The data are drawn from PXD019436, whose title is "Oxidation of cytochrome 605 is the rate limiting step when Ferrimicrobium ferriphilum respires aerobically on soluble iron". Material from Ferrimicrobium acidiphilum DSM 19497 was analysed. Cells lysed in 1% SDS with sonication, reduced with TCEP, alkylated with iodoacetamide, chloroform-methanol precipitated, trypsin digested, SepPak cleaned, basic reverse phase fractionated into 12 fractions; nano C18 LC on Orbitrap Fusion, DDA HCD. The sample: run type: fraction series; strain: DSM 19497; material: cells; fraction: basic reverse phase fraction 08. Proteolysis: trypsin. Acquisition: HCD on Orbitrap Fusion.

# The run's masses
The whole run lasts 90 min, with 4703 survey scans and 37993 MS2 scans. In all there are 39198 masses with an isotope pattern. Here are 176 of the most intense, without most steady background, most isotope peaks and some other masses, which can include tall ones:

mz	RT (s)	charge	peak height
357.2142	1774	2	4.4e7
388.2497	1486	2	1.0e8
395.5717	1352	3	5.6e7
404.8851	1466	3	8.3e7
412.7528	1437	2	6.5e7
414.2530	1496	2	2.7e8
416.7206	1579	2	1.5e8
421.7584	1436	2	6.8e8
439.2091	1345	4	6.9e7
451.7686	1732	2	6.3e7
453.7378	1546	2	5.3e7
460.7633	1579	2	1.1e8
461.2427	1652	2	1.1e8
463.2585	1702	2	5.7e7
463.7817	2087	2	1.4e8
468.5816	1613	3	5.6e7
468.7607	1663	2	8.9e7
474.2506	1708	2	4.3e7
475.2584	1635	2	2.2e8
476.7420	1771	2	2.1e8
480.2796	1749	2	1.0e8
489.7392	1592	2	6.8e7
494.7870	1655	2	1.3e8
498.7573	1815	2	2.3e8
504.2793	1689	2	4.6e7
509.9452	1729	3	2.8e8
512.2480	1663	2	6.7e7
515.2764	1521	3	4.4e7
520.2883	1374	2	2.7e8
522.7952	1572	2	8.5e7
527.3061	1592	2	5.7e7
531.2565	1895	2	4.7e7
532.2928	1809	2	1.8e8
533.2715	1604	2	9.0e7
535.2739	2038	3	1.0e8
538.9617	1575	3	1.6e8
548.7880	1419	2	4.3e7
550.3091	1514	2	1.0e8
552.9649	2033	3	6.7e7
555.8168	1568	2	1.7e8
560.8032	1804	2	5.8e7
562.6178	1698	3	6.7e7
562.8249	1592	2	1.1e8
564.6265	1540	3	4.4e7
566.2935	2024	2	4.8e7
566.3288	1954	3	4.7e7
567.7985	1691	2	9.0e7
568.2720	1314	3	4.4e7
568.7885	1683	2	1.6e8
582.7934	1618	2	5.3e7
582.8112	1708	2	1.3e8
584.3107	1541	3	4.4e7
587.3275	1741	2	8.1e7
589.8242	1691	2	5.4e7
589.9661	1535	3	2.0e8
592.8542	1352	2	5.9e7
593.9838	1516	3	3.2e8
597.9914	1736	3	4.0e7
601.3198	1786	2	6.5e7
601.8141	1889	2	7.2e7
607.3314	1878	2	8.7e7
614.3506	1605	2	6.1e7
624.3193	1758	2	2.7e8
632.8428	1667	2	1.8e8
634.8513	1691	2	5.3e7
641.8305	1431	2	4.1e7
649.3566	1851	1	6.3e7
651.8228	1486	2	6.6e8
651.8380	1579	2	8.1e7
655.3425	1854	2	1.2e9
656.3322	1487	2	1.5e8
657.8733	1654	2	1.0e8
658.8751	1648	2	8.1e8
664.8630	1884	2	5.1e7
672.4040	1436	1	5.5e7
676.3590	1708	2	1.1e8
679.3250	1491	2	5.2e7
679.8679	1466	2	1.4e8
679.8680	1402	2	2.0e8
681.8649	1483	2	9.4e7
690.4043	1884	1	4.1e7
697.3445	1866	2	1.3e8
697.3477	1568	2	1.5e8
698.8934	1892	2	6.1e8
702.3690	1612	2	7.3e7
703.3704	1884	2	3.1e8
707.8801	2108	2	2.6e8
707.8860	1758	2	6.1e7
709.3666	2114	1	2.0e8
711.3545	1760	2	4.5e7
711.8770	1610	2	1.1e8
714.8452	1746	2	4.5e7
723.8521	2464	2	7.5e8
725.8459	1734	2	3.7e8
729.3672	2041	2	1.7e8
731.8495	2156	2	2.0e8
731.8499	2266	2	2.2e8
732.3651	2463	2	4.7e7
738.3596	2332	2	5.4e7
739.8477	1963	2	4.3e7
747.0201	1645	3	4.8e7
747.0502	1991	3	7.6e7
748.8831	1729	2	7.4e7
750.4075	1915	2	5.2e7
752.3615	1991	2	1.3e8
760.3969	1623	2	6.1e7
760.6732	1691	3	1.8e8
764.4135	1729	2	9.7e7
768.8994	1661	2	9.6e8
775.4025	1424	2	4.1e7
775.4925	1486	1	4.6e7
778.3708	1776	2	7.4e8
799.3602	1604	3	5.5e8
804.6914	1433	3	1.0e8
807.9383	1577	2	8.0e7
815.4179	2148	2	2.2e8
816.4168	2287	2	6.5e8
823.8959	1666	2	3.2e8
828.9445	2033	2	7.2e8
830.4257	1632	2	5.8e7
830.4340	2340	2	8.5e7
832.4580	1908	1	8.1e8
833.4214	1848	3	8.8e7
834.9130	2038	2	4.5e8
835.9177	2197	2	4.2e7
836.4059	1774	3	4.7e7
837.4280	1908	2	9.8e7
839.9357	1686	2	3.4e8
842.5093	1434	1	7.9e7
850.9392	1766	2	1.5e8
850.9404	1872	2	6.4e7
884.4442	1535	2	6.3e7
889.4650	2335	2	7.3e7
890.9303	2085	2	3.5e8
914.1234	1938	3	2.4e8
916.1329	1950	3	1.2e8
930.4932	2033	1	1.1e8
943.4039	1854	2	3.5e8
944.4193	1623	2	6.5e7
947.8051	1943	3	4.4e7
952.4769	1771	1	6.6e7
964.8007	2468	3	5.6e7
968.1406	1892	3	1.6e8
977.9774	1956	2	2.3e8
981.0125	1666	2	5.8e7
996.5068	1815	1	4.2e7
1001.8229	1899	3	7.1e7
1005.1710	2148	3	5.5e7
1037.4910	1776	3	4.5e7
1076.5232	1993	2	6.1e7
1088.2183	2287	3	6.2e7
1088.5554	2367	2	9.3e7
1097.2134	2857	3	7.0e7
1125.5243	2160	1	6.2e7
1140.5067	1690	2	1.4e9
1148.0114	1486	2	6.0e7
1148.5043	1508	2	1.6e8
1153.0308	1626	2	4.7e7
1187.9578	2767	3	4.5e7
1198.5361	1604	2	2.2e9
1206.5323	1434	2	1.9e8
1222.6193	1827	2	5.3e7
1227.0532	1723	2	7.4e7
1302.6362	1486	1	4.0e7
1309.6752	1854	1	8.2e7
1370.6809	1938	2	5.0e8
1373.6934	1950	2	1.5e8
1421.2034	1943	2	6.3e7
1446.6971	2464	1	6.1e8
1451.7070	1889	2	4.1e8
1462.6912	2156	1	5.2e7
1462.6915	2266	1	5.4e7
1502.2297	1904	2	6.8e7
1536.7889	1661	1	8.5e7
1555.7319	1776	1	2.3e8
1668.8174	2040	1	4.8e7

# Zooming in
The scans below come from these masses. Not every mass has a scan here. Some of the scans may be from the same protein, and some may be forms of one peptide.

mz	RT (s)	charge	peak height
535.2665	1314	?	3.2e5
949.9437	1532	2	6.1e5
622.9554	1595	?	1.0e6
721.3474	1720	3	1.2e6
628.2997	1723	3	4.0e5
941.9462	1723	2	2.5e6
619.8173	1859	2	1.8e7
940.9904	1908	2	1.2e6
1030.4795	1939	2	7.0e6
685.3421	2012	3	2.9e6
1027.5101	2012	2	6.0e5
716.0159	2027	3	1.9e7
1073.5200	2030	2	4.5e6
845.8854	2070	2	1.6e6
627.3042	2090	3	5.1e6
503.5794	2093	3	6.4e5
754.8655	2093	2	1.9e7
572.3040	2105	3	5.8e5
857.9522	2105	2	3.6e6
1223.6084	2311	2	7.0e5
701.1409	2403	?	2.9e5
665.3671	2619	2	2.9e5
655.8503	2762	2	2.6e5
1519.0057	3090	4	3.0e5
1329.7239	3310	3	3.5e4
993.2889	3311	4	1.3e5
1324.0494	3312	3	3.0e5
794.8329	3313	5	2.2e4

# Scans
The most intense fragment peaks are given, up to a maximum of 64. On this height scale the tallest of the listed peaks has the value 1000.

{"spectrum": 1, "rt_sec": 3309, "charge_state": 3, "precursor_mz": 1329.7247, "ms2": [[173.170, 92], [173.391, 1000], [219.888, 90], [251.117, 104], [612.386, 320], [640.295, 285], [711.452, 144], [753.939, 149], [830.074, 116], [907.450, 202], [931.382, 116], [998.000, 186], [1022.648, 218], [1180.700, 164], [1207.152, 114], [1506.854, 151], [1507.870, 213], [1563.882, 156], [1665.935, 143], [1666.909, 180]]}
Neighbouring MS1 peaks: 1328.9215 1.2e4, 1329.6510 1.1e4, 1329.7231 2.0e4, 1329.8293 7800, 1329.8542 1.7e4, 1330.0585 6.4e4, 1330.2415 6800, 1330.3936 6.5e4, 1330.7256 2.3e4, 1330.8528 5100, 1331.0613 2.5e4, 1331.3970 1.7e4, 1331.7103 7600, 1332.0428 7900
Peak assignments: [(612.386, "y5"), (711.452, "y6 +V"), (1022.648, "y9 +PTI"), (1180.700, "y11 +SA"), (1506.854, "y15"), (753.939, "y15²⁺"), (1563.882, "y16 +G"), (640.295, "b7"), (907.450, "b10 +PAV"), (1507.870, "y15 iso1")]
Sequence: GDPADALPAVQQM(+15.99)LATTSNLVLVTGPGTASAPTIVPILNR selected as M+1 (uncertain, 55%)

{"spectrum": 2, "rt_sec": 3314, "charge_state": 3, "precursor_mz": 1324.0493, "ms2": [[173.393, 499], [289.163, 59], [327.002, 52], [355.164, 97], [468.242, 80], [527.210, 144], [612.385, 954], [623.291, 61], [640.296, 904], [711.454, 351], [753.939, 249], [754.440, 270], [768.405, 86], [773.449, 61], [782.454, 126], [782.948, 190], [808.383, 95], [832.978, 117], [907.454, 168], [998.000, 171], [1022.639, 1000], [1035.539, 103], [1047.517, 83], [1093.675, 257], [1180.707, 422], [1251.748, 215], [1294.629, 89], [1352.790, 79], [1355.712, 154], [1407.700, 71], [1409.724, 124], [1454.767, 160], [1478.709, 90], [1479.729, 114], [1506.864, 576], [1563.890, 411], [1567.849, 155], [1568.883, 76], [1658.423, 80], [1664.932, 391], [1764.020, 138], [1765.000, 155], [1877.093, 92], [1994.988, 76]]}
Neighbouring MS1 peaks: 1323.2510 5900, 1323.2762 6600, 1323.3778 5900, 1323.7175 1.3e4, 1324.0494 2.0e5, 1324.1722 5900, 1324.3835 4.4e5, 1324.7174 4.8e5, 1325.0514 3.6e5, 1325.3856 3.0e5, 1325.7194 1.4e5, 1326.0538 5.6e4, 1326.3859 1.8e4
Peak assignments: [(289.163, "y2 +NR"), (612.385, "y5 +PIL"), (711.454, "y6 +V"), (1022.639, "y9 +PTI"), (1093.675, "y10 +A"), (1180.707, "y11 +S"), (1251.748, "y12 +A"), (1352.790, "y13 +T"), (1506.864, "y15 +PG"), (753.939, "y15²⁺"), (1563.890, "y16 +G"), (782.454, "y16²⁺"), (1664.932, "y17 +T"), (832.978, "y17²⁺"), (1764.020, "y18 +V"), (1877.093, "y19 +L"), (527.210, "b6"), (640.296, "b7 +L"), (808.383, "b9 +PA"), (907.454, "b10 +V"), (1407.700, "b14"), (1994.988, "b20"), (773.449, "y16-H2O²⁺"), (355.164, "internal PADA"), (754.440, "y15²⁺ iso1")]
Sequence: GDPADALPAVQQMLATTSNLVLVTGPGTASAPTIVPILNR (secure, 99%)

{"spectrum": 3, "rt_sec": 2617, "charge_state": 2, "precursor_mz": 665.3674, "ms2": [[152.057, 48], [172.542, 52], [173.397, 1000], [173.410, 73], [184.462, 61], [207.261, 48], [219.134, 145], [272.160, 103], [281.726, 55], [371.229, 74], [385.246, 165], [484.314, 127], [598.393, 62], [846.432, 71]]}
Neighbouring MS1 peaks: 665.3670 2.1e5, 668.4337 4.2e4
Peak assignments: [(219.134, "y2 +SL"), (272.160, "b3 +SAL"), (385.246, "b4 +I"), (484.314, "b5 +V")]
Sequence: SALIVVGDDQLSL (probable, 90%)

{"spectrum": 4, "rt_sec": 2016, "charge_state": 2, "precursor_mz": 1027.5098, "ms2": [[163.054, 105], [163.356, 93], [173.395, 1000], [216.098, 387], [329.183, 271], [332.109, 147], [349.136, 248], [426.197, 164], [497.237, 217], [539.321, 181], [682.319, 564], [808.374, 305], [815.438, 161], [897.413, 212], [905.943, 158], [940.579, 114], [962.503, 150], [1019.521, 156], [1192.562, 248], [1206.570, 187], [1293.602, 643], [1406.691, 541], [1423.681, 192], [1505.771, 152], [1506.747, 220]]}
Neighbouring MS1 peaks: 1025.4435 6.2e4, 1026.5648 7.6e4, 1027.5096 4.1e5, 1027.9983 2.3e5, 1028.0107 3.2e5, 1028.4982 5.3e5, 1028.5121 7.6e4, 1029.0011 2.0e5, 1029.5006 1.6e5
Peak assignments: [(962.503, "y8"), (1206.570, "y10 +DE"), (1293.602, "y11 +S"), (1406.691, "y12 +L"), (1505.771, "y13 +V"), (905.943, "y16²⁺ +ASF"), (329.183, "internal EKA"), (332.109, "internal SDE")]
Sequence: SGVASFVLSDEKAC(+57.02)LDEVK (probable, 90%)

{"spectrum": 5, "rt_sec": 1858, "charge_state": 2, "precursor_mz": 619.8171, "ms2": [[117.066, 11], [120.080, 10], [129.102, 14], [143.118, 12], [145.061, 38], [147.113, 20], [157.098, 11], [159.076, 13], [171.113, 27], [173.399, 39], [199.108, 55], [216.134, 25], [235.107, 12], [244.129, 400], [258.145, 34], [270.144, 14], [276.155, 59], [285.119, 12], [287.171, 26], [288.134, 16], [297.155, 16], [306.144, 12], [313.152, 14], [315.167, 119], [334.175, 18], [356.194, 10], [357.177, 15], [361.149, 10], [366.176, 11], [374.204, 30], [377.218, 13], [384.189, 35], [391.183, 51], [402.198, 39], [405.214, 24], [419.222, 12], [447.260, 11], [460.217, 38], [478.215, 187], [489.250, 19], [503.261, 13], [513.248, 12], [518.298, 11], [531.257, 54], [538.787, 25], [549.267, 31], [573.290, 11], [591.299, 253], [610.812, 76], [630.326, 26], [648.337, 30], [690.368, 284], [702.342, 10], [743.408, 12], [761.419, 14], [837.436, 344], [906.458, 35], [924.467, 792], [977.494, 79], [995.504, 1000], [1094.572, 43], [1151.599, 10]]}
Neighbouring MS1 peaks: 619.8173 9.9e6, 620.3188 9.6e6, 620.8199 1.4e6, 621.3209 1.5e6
Against scan 4, the neutral mass is about 815.39 Da lighter. Moved by the same mass: scan 4's y8 to 147.113 (y1 here), y10 to 391.183 (y3 here), y11 to 478.215 (y4 here), y12 to 591.299 (y5 here).
Peak assignments: [(147.113, "y1 +K"), (276.155, "y2 +E"), (391.183, "y3 +D"), (478.215, "y4 +S"), (591.299, "y5 +L"), (690.368, "y6 +V"), (837.436, "y7 +F"), (419.222, "y7²⁺"), (924.467, "y8 +S"), (995.504, "y9 +A"), (1094.572, "y10 +V"), (1151.599, "y11 +G"), (145.061, "b2 +SG"), (244.129, "b3 +V"), (315.167, "b4 +A"), (402.198, "b5 +S"), (549.267, "b6 +F"), (648.337, "b7 +V"), (761.419, "b8 +L"), (129.102, "y1-H2O"), (258.145, "y2-H2O"), (573.290, "y5-H2O"), (906.458, "y8-H2O"), (977.494, "y9-H2O"), (489.250, "y9-H2O²⁺"), (538.787, "y10-H2O²⁺"), (297.155, "b4-H2O"), (384.189, "b5-H2O"), (531.257, "b6-H2O"), (630.326, "b7-H2O"), (743.408, "b8-H2O"), (117.066, "a2"), (216.134, "a3"), (287.171, "a4"), (374.204, "a5"), (610.812, "parent-H2O²⁺"), (143.118, "internal VA-CO"), (157.098, "internal GV"), (159.076, "internal AS"), (171.113, "internal VA"), (235.107, "internal SF"), (288.134, "internal ASF-H2O"), (306.144, "internal ASF"), (334.175, "internal SFV"), (405.214, "internal VASF"), (447.260, "internal SFVL"), (120.080, "imm F")]
Sequence: SGVASFVLSDEK (secure, 99%)

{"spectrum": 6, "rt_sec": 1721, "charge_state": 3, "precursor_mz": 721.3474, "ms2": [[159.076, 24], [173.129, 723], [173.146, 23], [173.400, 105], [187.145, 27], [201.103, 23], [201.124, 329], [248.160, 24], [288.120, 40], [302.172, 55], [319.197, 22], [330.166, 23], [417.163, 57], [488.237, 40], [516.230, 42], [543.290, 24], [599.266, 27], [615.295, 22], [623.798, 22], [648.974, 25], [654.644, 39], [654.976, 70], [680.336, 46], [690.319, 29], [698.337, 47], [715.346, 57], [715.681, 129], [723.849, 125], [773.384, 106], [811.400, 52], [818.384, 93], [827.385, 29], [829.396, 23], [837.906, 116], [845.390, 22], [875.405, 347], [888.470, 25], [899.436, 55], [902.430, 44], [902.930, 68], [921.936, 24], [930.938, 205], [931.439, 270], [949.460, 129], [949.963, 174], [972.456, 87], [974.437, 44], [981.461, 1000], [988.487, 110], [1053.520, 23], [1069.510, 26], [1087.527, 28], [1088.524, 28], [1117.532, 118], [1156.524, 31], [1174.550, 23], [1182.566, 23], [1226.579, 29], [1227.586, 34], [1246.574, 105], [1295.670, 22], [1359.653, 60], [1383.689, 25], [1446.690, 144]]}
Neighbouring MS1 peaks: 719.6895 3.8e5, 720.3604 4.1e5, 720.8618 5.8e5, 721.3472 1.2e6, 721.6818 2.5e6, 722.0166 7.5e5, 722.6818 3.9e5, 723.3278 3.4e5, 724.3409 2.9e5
Peak assignments: [(248.160, "y2 +TK"), (319.197, "y3 +A"), (543.290, "y5 +SH"), (690.319, "y6 +M(+15.99)"), (818.384, "y8 +GA"), (875.405, "y9 +G"), (988.487, "y10 +L"), (1117.532, "y11 +E"), (1246.574, "y12 +E"), (1359.653, "y13 +L"), (680.336, "y13²⁺"), (1446.690, "y14 +S"), (723.849, "y14²⁺"), (773.384, "y15²⁺ +V"), (837.906, "y16²⁺ +E"), (902.430, "y17²⁺ +E"), (930.938, "y18²⁺ +G"), (981.461, "y19²⁺ +T"), (654.644, "y19³⁺"), (201.124, "b2 +TV"), (302.172, "b3 +T"), (488.237, "b5 +GE"), (1174.550, "b11"), (829.396, "y16-NH3²⁺"), (921.936, "y18-H2O²⁺"), (949.460, "y19-CH4SO²⁺"), (972.456, "y19-H2O²⁺"), (599.266, "b6-H2O"), (698.337, "b7-H2O"), (173.129, "a2"), (715.346, "parent-H2O³⁺"), (159.076, "internal TG"), (288.120, "internal TGE"), (330.166, "internal SLE"), (417.163, "internal TGEE"), (654.976, "y19³⁺ iso1"), (715.681, "parent-H2O³⁺ iso1"), (902.930, "y17²⁺ iso1"), (931.439, "y18²⁺ iso1"), (949.963, "y19-CH4SO²⁺ iso1")]
Sequence: TVTGEEVSLEELGGAM(+15.99)SHATK (secure, 99%)

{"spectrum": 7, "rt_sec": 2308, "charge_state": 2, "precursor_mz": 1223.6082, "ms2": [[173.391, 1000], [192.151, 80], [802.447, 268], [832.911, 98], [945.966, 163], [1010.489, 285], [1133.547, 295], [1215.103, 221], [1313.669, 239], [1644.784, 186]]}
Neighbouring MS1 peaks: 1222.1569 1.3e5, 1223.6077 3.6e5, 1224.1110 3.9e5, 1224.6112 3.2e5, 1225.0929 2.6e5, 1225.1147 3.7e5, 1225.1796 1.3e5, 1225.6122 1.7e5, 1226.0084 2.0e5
Peak assignments: [(802.447, "y7"), (1133.547, "y10 +SED"), (832.911, "y14²⁺"), (945.966, "y16²⁺ +PE"), (1010.489, "y17²⁺ +E"), (1313.669, "b11"), (1644.784, "b14 +SED"), (1215.103, "parent-NH3²⁺")]
Sequence: LVVDEPERLFDSEDLGELTNR (probable, 90%)

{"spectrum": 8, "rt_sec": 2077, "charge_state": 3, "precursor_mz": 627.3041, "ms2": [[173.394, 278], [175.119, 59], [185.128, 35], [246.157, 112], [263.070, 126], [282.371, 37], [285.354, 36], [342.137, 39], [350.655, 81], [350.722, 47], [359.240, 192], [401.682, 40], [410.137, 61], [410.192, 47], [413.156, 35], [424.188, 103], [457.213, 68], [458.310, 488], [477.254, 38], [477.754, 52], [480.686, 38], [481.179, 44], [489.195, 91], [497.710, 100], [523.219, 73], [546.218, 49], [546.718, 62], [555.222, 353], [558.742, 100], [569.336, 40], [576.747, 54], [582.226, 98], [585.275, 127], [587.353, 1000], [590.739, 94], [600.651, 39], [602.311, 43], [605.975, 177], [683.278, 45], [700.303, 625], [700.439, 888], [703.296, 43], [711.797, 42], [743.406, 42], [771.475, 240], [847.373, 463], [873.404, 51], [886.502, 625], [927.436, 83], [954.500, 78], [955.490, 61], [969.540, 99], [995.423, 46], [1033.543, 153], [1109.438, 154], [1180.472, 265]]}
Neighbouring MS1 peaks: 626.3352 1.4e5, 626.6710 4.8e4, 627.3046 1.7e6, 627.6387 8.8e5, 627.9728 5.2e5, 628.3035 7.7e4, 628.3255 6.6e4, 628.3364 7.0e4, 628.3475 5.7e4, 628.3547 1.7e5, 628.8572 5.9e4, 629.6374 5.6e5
Peak assignments: [(175.119, "y1 +R"), (246.157, "y2 +A"), (359.240, "y3 +I"), (458.310, "y4 +V"), (587.353, "y5 +E"), (700.439, "y6 +L"), (350.722, "y6²⁺"), (771.475, "y7 +A"), (886.502, "y8 +D"), (1033.543, "y9 +M(+15.99)"), (457.213, "b4"), (585.275, "b5 +Q"), (700.303, "b6 +D"), (350.655, "b6²⁺"), (847.373, "b7 +F"), (424.188, "b7²⁺"), (497.710, "b8²⁺ +M(+15.99)"), (1109.438, "b9 +D"), (555.222, "b9²⁺"), (1180.472, "b10 +A"), (590.739, "b10²⁺"), (711.797, "b12²⁺ +LE"), (569.336, "y5-H2O"), (969.540, "y9-CH4SO"), (683.278, "b6-NH3"), (489.195, "b8-NH3²⁺"), (546.218, "b9-H2O²⁺"), (582.226, "b10-NH3²⁺"), (703.296, "b12-NH3²⁺"), (605.975, "parent-CH4SO³⁺"), (185.128, "internal AL"), (263.070, "internal M(+15.99)D"), (410.137, "internal DFM(+15.99)"), (481.179, "internal FM(+15.99)DA"), (546.718, "b9-H2O²⁺ iso1")]
Sequence: ARDNQDFM(+15.99)DALEVIAR (secure, 99%)

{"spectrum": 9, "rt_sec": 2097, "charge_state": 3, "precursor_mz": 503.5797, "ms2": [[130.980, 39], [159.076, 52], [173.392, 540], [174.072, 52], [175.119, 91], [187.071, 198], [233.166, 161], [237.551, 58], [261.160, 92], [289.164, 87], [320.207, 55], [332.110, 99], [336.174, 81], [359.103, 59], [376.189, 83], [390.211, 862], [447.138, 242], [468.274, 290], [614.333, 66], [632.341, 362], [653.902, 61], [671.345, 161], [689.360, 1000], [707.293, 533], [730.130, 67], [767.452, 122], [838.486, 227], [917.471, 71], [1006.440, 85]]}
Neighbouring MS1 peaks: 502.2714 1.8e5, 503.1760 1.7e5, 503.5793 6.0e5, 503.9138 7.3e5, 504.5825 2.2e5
Peak assignments: [(175.119, "y1 +R"), (289.164, "y2 +N"), (390.211, "y3 +T"), (632.341, "y5 +EL"), (689.360, "y6 +G"), (917.471, "y8 +DL"), (261.160, "b2 +LF"), (376.189, "b3 +D"), (707.293, "b6 +SED"), (1006.440, "b9 +LGE"), (614.333, "y5-H2O"), (671.345, "y6-H2O"), (336.174, "y6-H2O²⁺"), (233.166, "a2"), (159.076, "internal GE-CO"), (187.071, "internal GE"), (332.110, "internal DSE"), (447.138, "internal DSED")]
Sequence: LFDSEDLGELTNR (secure, 99%)

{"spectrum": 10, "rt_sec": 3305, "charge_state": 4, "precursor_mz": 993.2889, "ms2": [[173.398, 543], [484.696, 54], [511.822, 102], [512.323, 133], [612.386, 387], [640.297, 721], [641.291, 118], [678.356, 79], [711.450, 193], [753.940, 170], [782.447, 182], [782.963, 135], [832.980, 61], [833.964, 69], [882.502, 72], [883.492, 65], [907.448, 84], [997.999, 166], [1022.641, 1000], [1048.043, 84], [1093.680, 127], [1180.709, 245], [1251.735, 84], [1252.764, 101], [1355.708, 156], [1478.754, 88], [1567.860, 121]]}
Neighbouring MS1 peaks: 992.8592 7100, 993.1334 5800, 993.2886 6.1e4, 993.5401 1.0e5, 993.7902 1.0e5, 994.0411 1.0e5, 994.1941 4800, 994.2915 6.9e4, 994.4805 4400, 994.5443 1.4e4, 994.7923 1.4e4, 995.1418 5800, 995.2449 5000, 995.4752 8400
Same neutral mass as scan 2, in a different charge state and at about the same time. The peaks in common include scan 2's y6, y9, y10, y11, y12, y15²⁺, y16²⁺ and y17²⁺.
Peak assignments: [(612.386, "y5"), (711.450, "y6 +V"), (1022.641, "y9 +PTI"), (511.822, "y9²⁺"), (1093.680, "y10 +A"), (1180.709, "y11 +S"), (1251.735, "y12 +A"), (753.940, "y15²⁺ +PGT"), (782.447, "y16²⁺ +G"), (832.980, "y17²⁺ +T"), (882.502, "y18²⁺ +V"), (640.297, "b7"), (907.448, "b10 +PAV"), (1478.754, "b15")]
Sequence: GDPADALPAVQQMLATTSNLVLVTGPGTASAPTIVPILNR (probable, 90%)

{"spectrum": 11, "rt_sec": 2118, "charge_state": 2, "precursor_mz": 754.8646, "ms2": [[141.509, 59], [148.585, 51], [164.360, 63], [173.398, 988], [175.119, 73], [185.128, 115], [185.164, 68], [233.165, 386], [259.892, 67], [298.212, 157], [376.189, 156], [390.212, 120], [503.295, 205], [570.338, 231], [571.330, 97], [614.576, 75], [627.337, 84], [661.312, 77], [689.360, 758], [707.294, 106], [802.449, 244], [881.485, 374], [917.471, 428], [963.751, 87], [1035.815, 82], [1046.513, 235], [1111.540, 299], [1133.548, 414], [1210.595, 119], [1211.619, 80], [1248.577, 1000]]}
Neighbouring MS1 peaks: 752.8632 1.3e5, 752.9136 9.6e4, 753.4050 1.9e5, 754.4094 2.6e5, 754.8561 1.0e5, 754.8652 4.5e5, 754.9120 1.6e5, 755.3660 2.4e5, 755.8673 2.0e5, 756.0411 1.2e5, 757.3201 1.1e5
The same neutral mass as scan 9, in a different charge state and at about the same time. Shared peaks include that scan's b3, b6, y1, y3, y6 and y8.
Peak assignments: [(175.119, "y1 +R"), (390.212, "y3 +TN"), (503.295, "y4 +L"), (689.360, "y6 +GE"), (802.449, "y7 +L"), (917.471, "y8 +D"), (1046.513, "y9 +E"), (1133.548, "y10 +S"), (1248.577, "y11 +D"), (376.189, "b3 +LFD"), (707.294, "b6 +SED"), (233.165, "a2")]
Sequence: LFDSEDLGELTNR (secure, 99%)
Likely interfering peptide: LALVDDPDVPGALGR (2+), giving b2 185.128, b3 298.212, y6 570.338, b6 627.337, y9 881.485, y11 1111.540

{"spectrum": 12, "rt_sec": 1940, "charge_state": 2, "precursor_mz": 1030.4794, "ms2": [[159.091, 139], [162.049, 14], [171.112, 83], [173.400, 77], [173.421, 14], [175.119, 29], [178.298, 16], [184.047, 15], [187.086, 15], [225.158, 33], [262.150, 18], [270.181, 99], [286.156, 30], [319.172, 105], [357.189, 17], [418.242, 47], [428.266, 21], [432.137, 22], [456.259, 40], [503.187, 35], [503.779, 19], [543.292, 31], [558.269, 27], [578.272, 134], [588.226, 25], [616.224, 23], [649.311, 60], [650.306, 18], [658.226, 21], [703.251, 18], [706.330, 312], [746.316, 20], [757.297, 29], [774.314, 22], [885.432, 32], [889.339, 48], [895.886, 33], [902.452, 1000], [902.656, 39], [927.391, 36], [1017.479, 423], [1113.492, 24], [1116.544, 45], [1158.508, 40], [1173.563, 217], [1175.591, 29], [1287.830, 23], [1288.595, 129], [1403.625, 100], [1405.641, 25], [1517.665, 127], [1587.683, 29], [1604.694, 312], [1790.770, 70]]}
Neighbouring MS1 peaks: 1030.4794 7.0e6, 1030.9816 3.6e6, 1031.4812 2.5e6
Peak assignments: [(175.119, "y1 +R"), (262.150, "y2 +S"), (319.172, "y3 +G"), (418.242, "y4 +V"), (578.272, "y5 +C(+57.02)"), (649.311, "y6 +A"), (706.330, "y7 +G"), (902.452, "y9 +PV"), (1017.479, "y10 +D"), (1116.544, "y11 +V"), (1173.563, "y12 +G"), (1288.595, "y13 +D"), (1403.625, "y14 +D"), (1517.665, "y15 +N"), (1604.694, "y16 +S"), (1790.770, "y17 +W"), (895.886, "y17²⁺"), (171.112, "b2 +VA"), (270.181, "b3 +V"), (456.259, "b4 +W"), (543.292, "b5 +S"), (1158.508, "b11"), (885.432, "y9-NH3"), (1587.683, "y16-NH3"), (927.391, "b9-NH3"), (428.266, "a4"), (286.156, "internal VW"), (432.137, "internal SNDD"), (503.187, "internal WSND"), (159.091, "imm W")]
Sequence: VAVWSNDDGVDPVGAC(+57.02)VGSR (secure, 99%)

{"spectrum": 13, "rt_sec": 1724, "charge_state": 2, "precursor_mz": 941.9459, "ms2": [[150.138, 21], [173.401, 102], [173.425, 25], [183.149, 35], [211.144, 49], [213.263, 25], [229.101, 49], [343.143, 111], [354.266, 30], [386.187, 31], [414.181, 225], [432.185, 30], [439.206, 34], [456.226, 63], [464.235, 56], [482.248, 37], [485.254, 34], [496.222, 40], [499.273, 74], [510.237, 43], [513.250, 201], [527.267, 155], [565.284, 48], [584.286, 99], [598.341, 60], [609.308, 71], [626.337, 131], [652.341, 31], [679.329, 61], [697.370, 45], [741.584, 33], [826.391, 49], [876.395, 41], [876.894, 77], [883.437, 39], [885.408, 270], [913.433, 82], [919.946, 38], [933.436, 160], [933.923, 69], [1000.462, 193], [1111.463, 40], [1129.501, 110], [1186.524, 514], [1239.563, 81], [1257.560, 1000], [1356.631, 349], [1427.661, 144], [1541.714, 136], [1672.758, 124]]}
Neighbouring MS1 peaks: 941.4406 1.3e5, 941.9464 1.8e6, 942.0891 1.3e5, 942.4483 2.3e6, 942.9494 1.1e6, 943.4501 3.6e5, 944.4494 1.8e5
Peak assignments: [(464.235, "y4"), (565.284, "y5 +T"), (679.329, "y6 +N"), (826.391, "y7 +F"), (913.433, "y8 +S"), (1000.462, "y9 +S"), (1129.501, "y10 +E"), (1186.524, "y11 +G"), (1257.560, "y12 +A"), (1356.631, "y13 +V"), (1427.661, "y14 +A"), (1541.714, "y15 +N"), (1672.758, "y16 +M"), (885.408, "y17²⁺ +P"), (211.144, "b2 +IP"), (456.226, "b4 +MN"), (527.267, "b5 +A"), (626.337, "b6 +V"), (697.370, "b7 +A"), (883.437, "b9 +GE"), (1239.563, "y12-H2O"), (876.395, "y17-H2O²⁺"), (876.894, "y17-NH3²⁺"), (439.206, "b4-NH3"), (510.237, "b5-NH3"), (609.308, "b6-NH3"), (183.149, "a2"), (499.273, "a5"), (598.341, "a6"), (933.436, "parent-NH3²⁺"), (229.101, "internal PM"), (343.143, "internal PMN"), (414.181, "internal PMNA"), (513.250, "internal PMNAV"), (584.286, "internal PMNAVA")]
Sequence: IPMNAVAGESSFNTTTDK (secure, 99%)

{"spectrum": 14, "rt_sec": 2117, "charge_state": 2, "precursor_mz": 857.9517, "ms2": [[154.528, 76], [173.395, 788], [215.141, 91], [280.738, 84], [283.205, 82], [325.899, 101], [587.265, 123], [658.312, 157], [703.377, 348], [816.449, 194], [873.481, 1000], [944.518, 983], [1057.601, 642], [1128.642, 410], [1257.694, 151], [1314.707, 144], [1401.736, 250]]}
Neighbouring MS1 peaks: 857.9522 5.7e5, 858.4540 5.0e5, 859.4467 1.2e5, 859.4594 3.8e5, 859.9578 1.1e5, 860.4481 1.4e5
Peak assignments: [(703.377, "y7"), (816.449, "y8 +L"), (873.481, "y9 +G"), (944.518, "y10 +A"), (1057.601, "y11 +L"), (1128.642, "y12 +A"), (1257.694, "y13 +E"), (1314.707, "y14 +G"), (1401.736, "y15 +S"), (587.265, "b6"), (658.312, "b7 +A"), (215.141, "a2")]
Sequence: ELASGEALAGLGAVTQ(+0.98)AR (probable, 90%)

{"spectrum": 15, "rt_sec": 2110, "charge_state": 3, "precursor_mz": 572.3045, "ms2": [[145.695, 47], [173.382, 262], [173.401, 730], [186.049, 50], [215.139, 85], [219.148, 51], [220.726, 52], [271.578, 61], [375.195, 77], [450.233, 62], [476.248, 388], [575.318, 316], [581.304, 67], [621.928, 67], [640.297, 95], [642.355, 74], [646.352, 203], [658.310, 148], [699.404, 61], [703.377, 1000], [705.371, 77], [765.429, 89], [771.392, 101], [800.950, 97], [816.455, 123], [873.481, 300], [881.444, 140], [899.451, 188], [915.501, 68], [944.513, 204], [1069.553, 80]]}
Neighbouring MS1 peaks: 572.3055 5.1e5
Same neutral mass as scan 14, at another charge and at about the same time. Recurring here: that scan's b7, y7, y8, y9 and y10.
Peak assignments: [(375.195, "y3 +Q(+0.98)AR"), (476.248, "y4 +T"), (575.318, "y5 +V"), (646.352, "y6 +A"), (703.377, "y7 +G"), (816.455, "y8 +L"), (873.481, "y9 +G"), (944.513, "y10 +A"), (658.310, "b7"), (771.392, "b8 +L"), (899.451, "b10 +AG"), (1069.553, "b12 +LG"), (640.297, "b7-H2O"), (881.444, "b10-H2O"), (215.139, "a2")]
Sequence: ELASGEALAGLGAVTQ(+0.98)AR (probable, 95%)

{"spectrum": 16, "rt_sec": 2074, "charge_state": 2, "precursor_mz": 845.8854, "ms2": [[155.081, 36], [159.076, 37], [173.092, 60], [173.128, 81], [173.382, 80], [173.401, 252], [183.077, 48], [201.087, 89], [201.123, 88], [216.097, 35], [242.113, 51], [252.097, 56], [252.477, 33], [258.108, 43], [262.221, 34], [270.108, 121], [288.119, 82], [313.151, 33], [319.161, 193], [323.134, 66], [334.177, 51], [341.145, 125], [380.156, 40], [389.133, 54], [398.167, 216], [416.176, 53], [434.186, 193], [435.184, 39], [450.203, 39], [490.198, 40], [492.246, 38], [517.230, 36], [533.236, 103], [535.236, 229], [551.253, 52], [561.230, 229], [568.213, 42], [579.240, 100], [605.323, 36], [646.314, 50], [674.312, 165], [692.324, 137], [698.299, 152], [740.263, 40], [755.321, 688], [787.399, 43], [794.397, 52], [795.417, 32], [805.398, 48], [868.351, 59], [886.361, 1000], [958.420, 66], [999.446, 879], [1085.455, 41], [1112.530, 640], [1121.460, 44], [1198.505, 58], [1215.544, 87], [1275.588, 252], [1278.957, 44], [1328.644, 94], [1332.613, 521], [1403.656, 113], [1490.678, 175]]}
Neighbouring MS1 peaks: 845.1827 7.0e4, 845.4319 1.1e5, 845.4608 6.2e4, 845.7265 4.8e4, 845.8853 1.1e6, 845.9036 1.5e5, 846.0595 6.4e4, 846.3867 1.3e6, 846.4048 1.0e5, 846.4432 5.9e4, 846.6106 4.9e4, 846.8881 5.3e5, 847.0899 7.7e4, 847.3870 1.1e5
Peak assignments: [(319.161, "y3 +GDK"), (434.186, "y4 +N(+0.98)"), (535.236, "y5 +T"), (698.299, "y6 +Y"), (755.321, "y7 +G"), (886.361, "y8 +M"), (999.446, "y9 +I"), (1112.530, "y10 +L"), (1275.588, "y11 +Y"), (1332.613, "y12 +G"), (1403.656, "y13 +A"), (1490.678, "y14 +S"), (201.087, "b2 +Q(+0.98)A"), (288.119, "b3 +S"), (416.176, "b5 +AG"), (579.240, "b6 +Y"), (692.324, "b7 +L"), (517.230, "y5-H2O"), (868.351, "y8-H2O"), (183.077, "b2-H2O"), (270.108, "b3-H2O"), (341.145, "b4-H2O"), (398.167, "b5-H2O"), (561.230, "b6-H2O"), (674.312, "b7-H2O"), (787.399, "b8-H2O"), (173.092, "a2"), (159.076, "internal AS"), (216.097, "internal SAG"), (334.177, "internal GYL"), (389.133, "internal TN(+0.98)GD")]
Sequence: Q(+0.98)ASAGYLIMGYTN(+0.98)GDK (secure, 99%)

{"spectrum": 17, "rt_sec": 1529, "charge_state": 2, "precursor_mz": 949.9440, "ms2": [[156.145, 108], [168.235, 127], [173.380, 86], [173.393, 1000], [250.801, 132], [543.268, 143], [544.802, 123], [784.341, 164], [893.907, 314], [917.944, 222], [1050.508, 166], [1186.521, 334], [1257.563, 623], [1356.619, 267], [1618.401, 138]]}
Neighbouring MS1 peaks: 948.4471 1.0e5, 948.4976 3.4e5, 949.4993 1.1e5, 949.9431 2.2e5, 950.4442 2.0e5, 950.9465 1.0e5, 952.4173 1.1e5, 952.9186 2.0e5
Compared with scan 13, this peptide measures about 16.00 Da heavier. The peaks in common include that scan's y11, y12 and y13. Shifted by that mass: scan 13's b5 to 543.268.
Peak assignments: [(1186.521, "y11"), (1257.563, "y12 +A"), (1356.619, "y13 +V"), (543.268, "b5"), (917.944, "parent-CH4SO²⁺")]
Sequence: IPM(+15.99)NAVAGESSFNTTTDK (uncertain, 60%)

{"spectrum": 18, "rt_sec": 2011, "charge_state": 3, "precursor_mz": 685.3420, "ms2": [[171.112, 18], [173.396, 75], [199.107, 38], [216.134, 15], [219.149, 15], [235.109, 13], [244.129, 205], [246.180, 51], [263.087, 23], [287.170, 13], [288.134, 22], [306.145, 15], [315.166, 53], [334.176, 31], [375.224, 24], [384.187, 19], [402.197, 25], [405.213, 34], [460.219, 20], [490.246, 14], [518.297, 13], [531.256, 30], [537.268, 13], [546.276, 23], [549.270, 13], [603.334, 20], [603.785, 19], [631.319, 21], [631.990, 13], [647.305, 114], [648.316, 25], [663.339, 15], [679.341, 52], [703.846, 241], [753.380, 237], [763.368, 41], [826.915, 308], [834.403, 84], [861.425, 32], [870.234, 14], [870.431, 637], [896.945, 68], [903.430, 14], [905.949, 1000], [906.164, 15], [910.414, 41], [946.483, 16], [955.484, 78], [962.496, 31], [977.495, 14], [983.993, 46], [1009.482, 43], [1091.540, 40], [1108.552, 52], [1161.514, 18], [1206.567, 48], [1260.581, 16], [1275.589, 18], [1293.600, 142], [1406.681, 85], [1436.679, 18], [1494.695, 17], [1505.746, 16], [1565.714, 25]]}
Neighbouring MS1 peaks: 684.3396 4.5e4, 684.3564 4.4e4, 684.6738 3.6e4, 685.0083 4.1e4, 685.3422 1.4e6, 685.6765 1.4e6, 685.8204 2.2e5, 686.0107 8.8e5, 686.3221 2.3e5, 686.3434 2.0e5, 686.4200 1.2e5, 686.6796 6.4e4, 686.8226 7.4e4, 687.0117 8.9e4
The same neutral mass as scan 4, at another charge and at about the same time. Recurring here: scan 4's y8, y10, y11, y12, y13 and y16²⁺.
Peak assignments: [(246.180, "y2 +VK"), (375.224, "y3 +E"), (490.246, "y4 +D"), (603.334, "y5 +L"), (763.368, "y6 +C(+57.02)"), (834.403, "y7 +A"), (962.496, "y8 +K"), (1091.540, "y9 +E"), (546.276, "y9²⁺"), (1206.567, "y10 +D"), (603.785, "y10²⁺"), (1293.600, "y11 +S"), (647.305, "y11²⁺"), (1406.681, "y12 +L"), (703.846, "y12²⁺"), (1505.746, "y13 +V"), (753.380, "y13²⁺"), (826.915, "y14²⁺ +F"), (870.431, "y15²⁺ +S"), (905.949, "y16²⁺ +A"), (955.484, "y17²⁺ +V"), (983.993, "y18²⁺ +G"), (244.129, "b3 +SGV"), (315.166, "b4 +A"), (402.197, "b5 +S"), (549.270, "b6 +F"), (537.268, "y9-H2O²⁺"), (1275.589, "y11-H2O"), (861.425, "y15-H2O²⁺"), (896.945, "y16-H2O²⁺"), (946.483, "y17-H2O²⁺"), (384.187, "b5-H2O"), (531.256, "b6-H2O"), (216.134, "a3"), (287.170, "a4"), (679.341, "parent-H2O³⁺"), (171.112, "internal VA"), (235.109, "internal SF"), (288.134, "internal ASF-H2O"), (306.145, "internal ASF"), (334.176, "internal SFV"), (405.213, "internal VASF")]
Sequence: SGVASFVLSDEKAC(+57.02)LDEVK (secure, 99%)

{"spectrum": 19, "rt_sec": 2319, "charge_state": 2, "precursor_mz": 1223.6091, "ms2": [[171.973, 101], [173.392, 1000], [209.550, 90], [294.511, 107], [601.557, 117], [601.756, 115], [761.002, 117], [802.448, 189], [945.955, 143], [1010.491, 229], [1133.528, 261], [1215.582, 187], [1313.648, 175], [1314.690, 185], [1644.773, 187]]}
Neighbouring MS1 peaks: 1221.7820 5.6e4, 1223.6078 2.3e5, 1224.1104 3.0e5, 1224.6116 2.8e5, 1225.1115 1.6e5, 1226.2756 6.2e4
The same precursor as scan 7 and at about the same time. The peaks in common include that scan's b11, b14, y7, y10, y16²⁺ and y17²⁺.
Peak assignments: [(802.448, "y7"), (1133.528, "y10 +SED"), (945.955, "y16²⁺"), (1010.491, "y17²⁺ +E"), (1313.648, "b11"), (1644.773, "b14 +SED")]
Sequence: LVVDEPERLFDSEDLGELTNR (uncertain, 60%)

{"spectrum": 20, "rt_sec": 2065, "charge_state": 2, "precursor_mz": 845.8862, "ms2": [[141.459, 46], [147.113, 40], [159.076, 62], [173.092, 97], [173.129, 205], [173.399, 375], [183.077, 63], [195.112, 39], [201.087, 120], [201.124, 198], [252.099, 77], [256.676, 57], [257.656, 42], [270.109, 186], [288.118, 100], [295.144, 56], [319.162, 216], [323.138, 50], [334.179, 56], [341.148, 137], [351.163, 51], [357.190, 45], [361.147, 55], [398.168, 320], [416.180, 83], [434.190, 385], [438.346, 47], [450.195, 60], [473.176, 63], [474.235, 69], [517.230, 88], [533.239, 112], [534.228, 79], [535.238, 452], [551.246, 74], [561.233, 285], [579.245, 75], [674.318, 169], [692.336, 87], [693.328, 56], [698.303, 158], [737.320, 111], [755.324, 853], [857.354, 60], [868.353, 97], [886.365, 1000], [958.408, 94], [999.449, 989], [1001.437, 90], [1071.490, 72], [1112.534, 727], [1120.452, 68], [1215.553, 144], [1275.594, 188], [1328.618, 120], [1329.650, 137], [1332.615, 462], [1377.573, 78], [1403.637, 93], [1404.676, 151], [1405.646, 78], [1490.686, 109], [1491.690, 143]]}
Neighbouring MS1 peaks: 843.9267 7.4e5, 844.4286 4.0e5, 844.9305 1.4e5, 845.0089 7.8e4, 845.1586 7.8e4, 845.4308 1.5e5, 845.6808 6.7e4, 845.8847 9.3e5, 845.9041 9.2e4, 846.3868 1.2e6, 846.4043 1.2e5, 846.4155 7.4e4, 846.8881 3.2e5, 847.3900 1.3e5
Same precursor as scan 16 and at about the same time. Shared peaks include scan 16's y6, y7, y8, y9, y10, y11, y12 and y14.
Peak assignments: [(147.113, "y1 +K"), (319.162, "y3 +GD"), (434.190, "y4 +N(+0.98)"), (535.238, "y5 +T"), (698.303, "y6 +Y"), (755.324, "y7 +G"), (886.365, "y8 +M"), (999.449, "y9 +I"), (1112.534, "y10 +L"), (1275.594, "y11 +Y"), (1332.615, "y12 +G"), (1490.686, "y14 +SA"), (201.087, "b2 +Q(+0.98)A"), (288.118, "b3 +S"), (416.180, "b5 +AG"), (579.245, "b6 +Y"), (692.336, "b7 +L"), (517.230, "y5-H2O"), (737.320, "y7-H2O"), (868.353, "y8-H2O"), (693.328, "y13-H2O²⁺"), (183.077, "b2-H2O"), (270.109, "b3-H2O"), (341.148, "b4-H2O"), (398.168, "b5-H2O"), (561.233, "b6-H2O"), (674.318, "b7-H2O"), (173.092, "a2"), (551.246, "a6"), (159.076, "internal AS"), (334.179, "internal GYL"), (1491.690, "y14 iso1")]
Sequence: Q(+0.98)ASAGYLIMGYTN(+0.98)GDK (secure, 99%)

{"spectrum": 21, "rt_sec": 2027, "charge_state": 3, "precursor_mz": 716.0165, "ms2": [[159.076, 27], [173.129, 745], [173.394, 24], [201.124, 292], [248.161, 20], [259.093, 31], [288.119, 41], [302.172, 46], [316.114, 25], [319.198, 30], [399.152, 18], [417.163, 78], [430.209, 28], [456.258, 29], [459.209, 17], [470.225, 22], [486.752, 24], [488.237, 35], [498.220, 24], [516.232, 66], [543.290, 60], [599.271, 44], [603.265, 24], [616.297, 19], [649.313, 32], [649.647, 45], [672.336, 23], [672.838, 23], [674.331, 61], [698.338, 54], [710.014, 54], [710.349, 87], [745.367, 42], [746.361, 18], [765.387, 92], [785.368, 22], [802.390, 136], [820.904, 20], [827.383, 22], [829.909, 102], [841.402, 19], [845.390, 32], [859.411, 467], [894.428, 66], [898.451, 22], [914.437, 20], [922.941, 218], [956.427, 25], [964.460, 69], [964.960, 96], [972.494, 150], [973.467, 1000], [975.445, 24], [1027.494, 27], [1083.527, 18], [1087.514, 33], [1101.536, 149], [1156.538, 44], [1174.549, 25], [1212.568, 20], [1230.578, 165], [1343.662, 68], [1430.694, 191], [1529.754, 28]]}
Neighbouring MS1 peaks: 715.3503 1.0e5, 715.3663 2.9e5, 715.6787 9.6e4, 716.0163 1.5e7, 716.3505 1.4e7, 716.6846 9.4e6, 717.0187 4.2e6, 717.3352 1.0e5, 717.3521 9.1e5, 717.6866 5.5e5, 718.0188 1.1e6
Compared with scan 6, this peptide measures about 15.99 Da lighter. The peaks in common include scan 6's b2, b3, b5, b11, y2, y3 and y5. Moved by the same mass: that scan's y6 to 674.331, y8 to 802.390, y9 to 859.411, y10 to 972.494, y11 to 1101.536.
Peak assignments: [(248.161, "y2 +TK"), (319.198, "y3 +A"), (456.258, "y4 +H"), (543.290, "y5 +S"), (674.331, "y6 +M"), (745.367, "y7 +A"), (802.390, "y8 +G"), (859.411, "y9 +G"), (430.209, "y9²⁺"), (972.494, "y10 +L"), (486.752, "y10²⁺"), (1101.536, "y11 +E"), (1230.578, "y12 +E"), (1343.662, "y13 +L"), (672.336, "y13²⁺"), (1430.694, "y14 +S"), (1529.754, "y15 +V"), (765.387, "y15²⁺"), (829.909, "y16²⁺ +E"), (894.428, "y17²⁺ +E"), (922.941, "y18²⁺ +G"), (973.467, "y19²⁺ +T"), (649.313, "y19³⁺"), (201.124, "b2 +TV"), (302.172, "b3 +T"), (488.237, "b5 +GE"), (1174.549, "b11"), (841.402, "y9-H2O"), (1083.527, "y11-H2O"), (1212.568, "y12-H2O"), (820.904, "y16-H2O²⁺"), (964.460, "y19-H2O²⁺"), (964.960, "y19-NH3²⁺"), (470.225, "b5-H2O"), (599.271, "b6-H2O"), (698.338, "b7-H2O"), (785.368, "b8-H2O"), (898.451, "b9-H2O"), (1027.494, "b10-H2O"), (1156.538, "b11-H2O"), (173.129, "a2"), (710.014, "parent-H2O³⁺"), (159.076, "internal TG"), (259.093, "internal EE"), (288.119, "internal TGE"), (316.114, "internal GEE"), (417.163, "internal TGEE"), (459.209, "internal SLEE"), (649.647, "y19³⁺ iso1"), (672.838, "y13²⁺ iso1"), (710.349, "parent-H2O³⁺ iso1")]
Sequence: TVTGEEVSLEELGGAMSHATK (secure, 99%)

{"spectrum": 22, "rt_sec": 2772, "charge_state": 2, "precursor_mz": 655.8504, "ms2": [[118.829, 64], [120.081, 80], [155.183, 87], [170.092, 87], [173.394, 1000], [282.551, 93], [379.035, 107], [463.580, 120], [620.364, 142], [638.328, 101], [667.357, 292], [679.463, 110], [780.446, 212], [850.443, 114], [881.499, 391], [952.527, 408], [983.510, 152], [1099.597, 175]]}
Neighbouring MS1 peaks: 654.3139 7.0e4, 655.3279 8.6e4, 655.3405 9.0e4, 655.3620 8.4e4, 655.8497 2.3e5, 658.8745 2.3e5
Peak assignments: [(667.357, "y5"), (780.446, "y6 +L"), (881.499, "y7 +T"), (952.527, "y8 +A"), (1099.597, "y9 +F"), (120.081, "imm F")]
Sequence: NPFATLFTIMR (secure, 99%)

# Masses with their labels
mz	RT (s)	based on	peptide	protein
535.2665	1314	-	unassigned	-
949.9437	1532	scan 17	IPM(+15.99)NAVAGESSFNTTTDK (uncertain)	Receptor family ligand binding region (A0A0D8FU55), if the peptide is right
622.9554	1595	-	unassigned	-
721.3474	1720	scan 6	TVTGEEVSLEELGGAM(+15.99)SHATK	accD52
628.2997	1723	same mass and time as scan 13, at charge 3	IPMNAVAGESSFNTTTDK	Receptor family ligand binding region (A0A0D8FU55)
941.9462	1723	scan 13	IPMNAVAGESSFNTTTDK	Receptor family ligand binding region (A0A0D8FU55)
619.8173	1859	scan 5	SGVASFVLSDEK	accD52
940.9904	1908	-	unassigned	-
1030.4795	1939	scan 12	VAVWSNDDGVDPVGAC(+57.02)VGSR	nusA
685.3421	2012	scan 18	SGVASFVLSDEKAC(+57.02)LDEVK	accD52
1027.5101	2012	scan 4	SGVASFVLSDEKAC(+57.02)LDEVK	accD52
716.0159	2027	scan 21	TVTGEEVSLEELGGAMSHATK	accD52
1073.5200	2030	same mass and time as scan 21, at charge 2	TVTGEEVSLEELGGAMSHATK	accD52
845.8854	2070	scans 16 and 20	Q(+0.98)ASAGYLIMGYTN(+0.98)GDK	Glycosyltransferase RgtA/B/C/D-like domain-containing protein (A0A0D8FQC8)
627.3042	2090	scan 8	ARDNQDFM(+15.99)DALEVIAR	nusA
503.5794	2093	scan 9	LFDSEDLGELTNR	gdhB
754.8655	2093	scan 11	LFDSEDLGELTNR	gdhB
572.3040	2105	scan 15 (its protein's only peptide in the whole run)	ELASGEALAGLGAVTQ(+0.98)AR	ccmH (rests on one peptide)
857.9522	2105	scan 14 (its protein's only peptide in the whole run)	ELASGEALAGLGAVTQ(+0.98)AR	ccmH (rests on one peptide)
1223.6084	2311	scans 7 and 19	LVVDEPERLFDSEDLGELTNR	gdhB
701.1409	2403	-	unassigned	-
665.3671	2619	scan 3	SALIVVGDDQLSL	nusA
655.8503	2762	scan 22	NPFATLFTIMR	Glycosyltransferase RgtA/B/C/D-like domain-containing protein (A0A0D8FQC8)
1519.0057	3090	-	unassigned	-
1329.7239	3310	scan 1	GDPADALPAVQQM(+15.99)LATTSNLVLVTGPGTASAPTIVPILNR selected as M+1 (uncertain)	Receptor family ligand binding region (A0A0D8FU55), if the peptide is right
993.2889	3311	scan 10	GDPADALPAVQQMLATTSNLVLVTGPGTASAPTIVPILNR	Receptor family ligand binding region (A0A0D8FU55)
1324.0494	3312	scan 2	GDPADALPAVQQMLATTSNLVLVTGPGTASAPTIVPILNR	Receptor family ligand binding region (A0A0D8FU55)
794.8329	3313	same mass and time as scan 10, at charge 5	GDPADALPAVQQMLATTSNLVLVTGPGTASAPTIVPILNR	Receptor family ligand binding region (A0A0D8FU55)

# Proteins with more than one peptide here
- Scans 2, 10 and 13: 2 peptides of Receptor family ligand binding region (FEAC_17160, A0A0D8FU55). These scans cover residues 91-130 and 133-150 of its 438 residues. Scans 1 and 17 may belong here too.
- Scans 3, 8 and 12: 3 peptides of Transcription termination/antitermination protein NusA (nusA, A0A0D8FWS4). These scans cover residues 2-17, 216-235 and 284-296 of its 387 residues.
- Scans 4, 5, 6, 18 and 21: 3 peptides of Putative propionyl-CoA carboxylase beta chain 5 (accD52, A0A0D8FUH9). These scans cover residues 200-239 of its 514 residues.
- Scans 7, 9 and 11: 2 peptides of NAD-specific glutamate dehydrogenase (gdhB, A0A0D8FYP6). These scans cover residues 1387-1407 of its 1555 residues. Scan 19 may belong here too.
- Scans 16, 20 and 22: 2 peptides of Glycosyltransferase RgtA/B/C/D-like domain-containing protein (FEAC_29130, A0A0D8FQC8). These scans cover residues 87-97 and 604-619 of its 767 residues.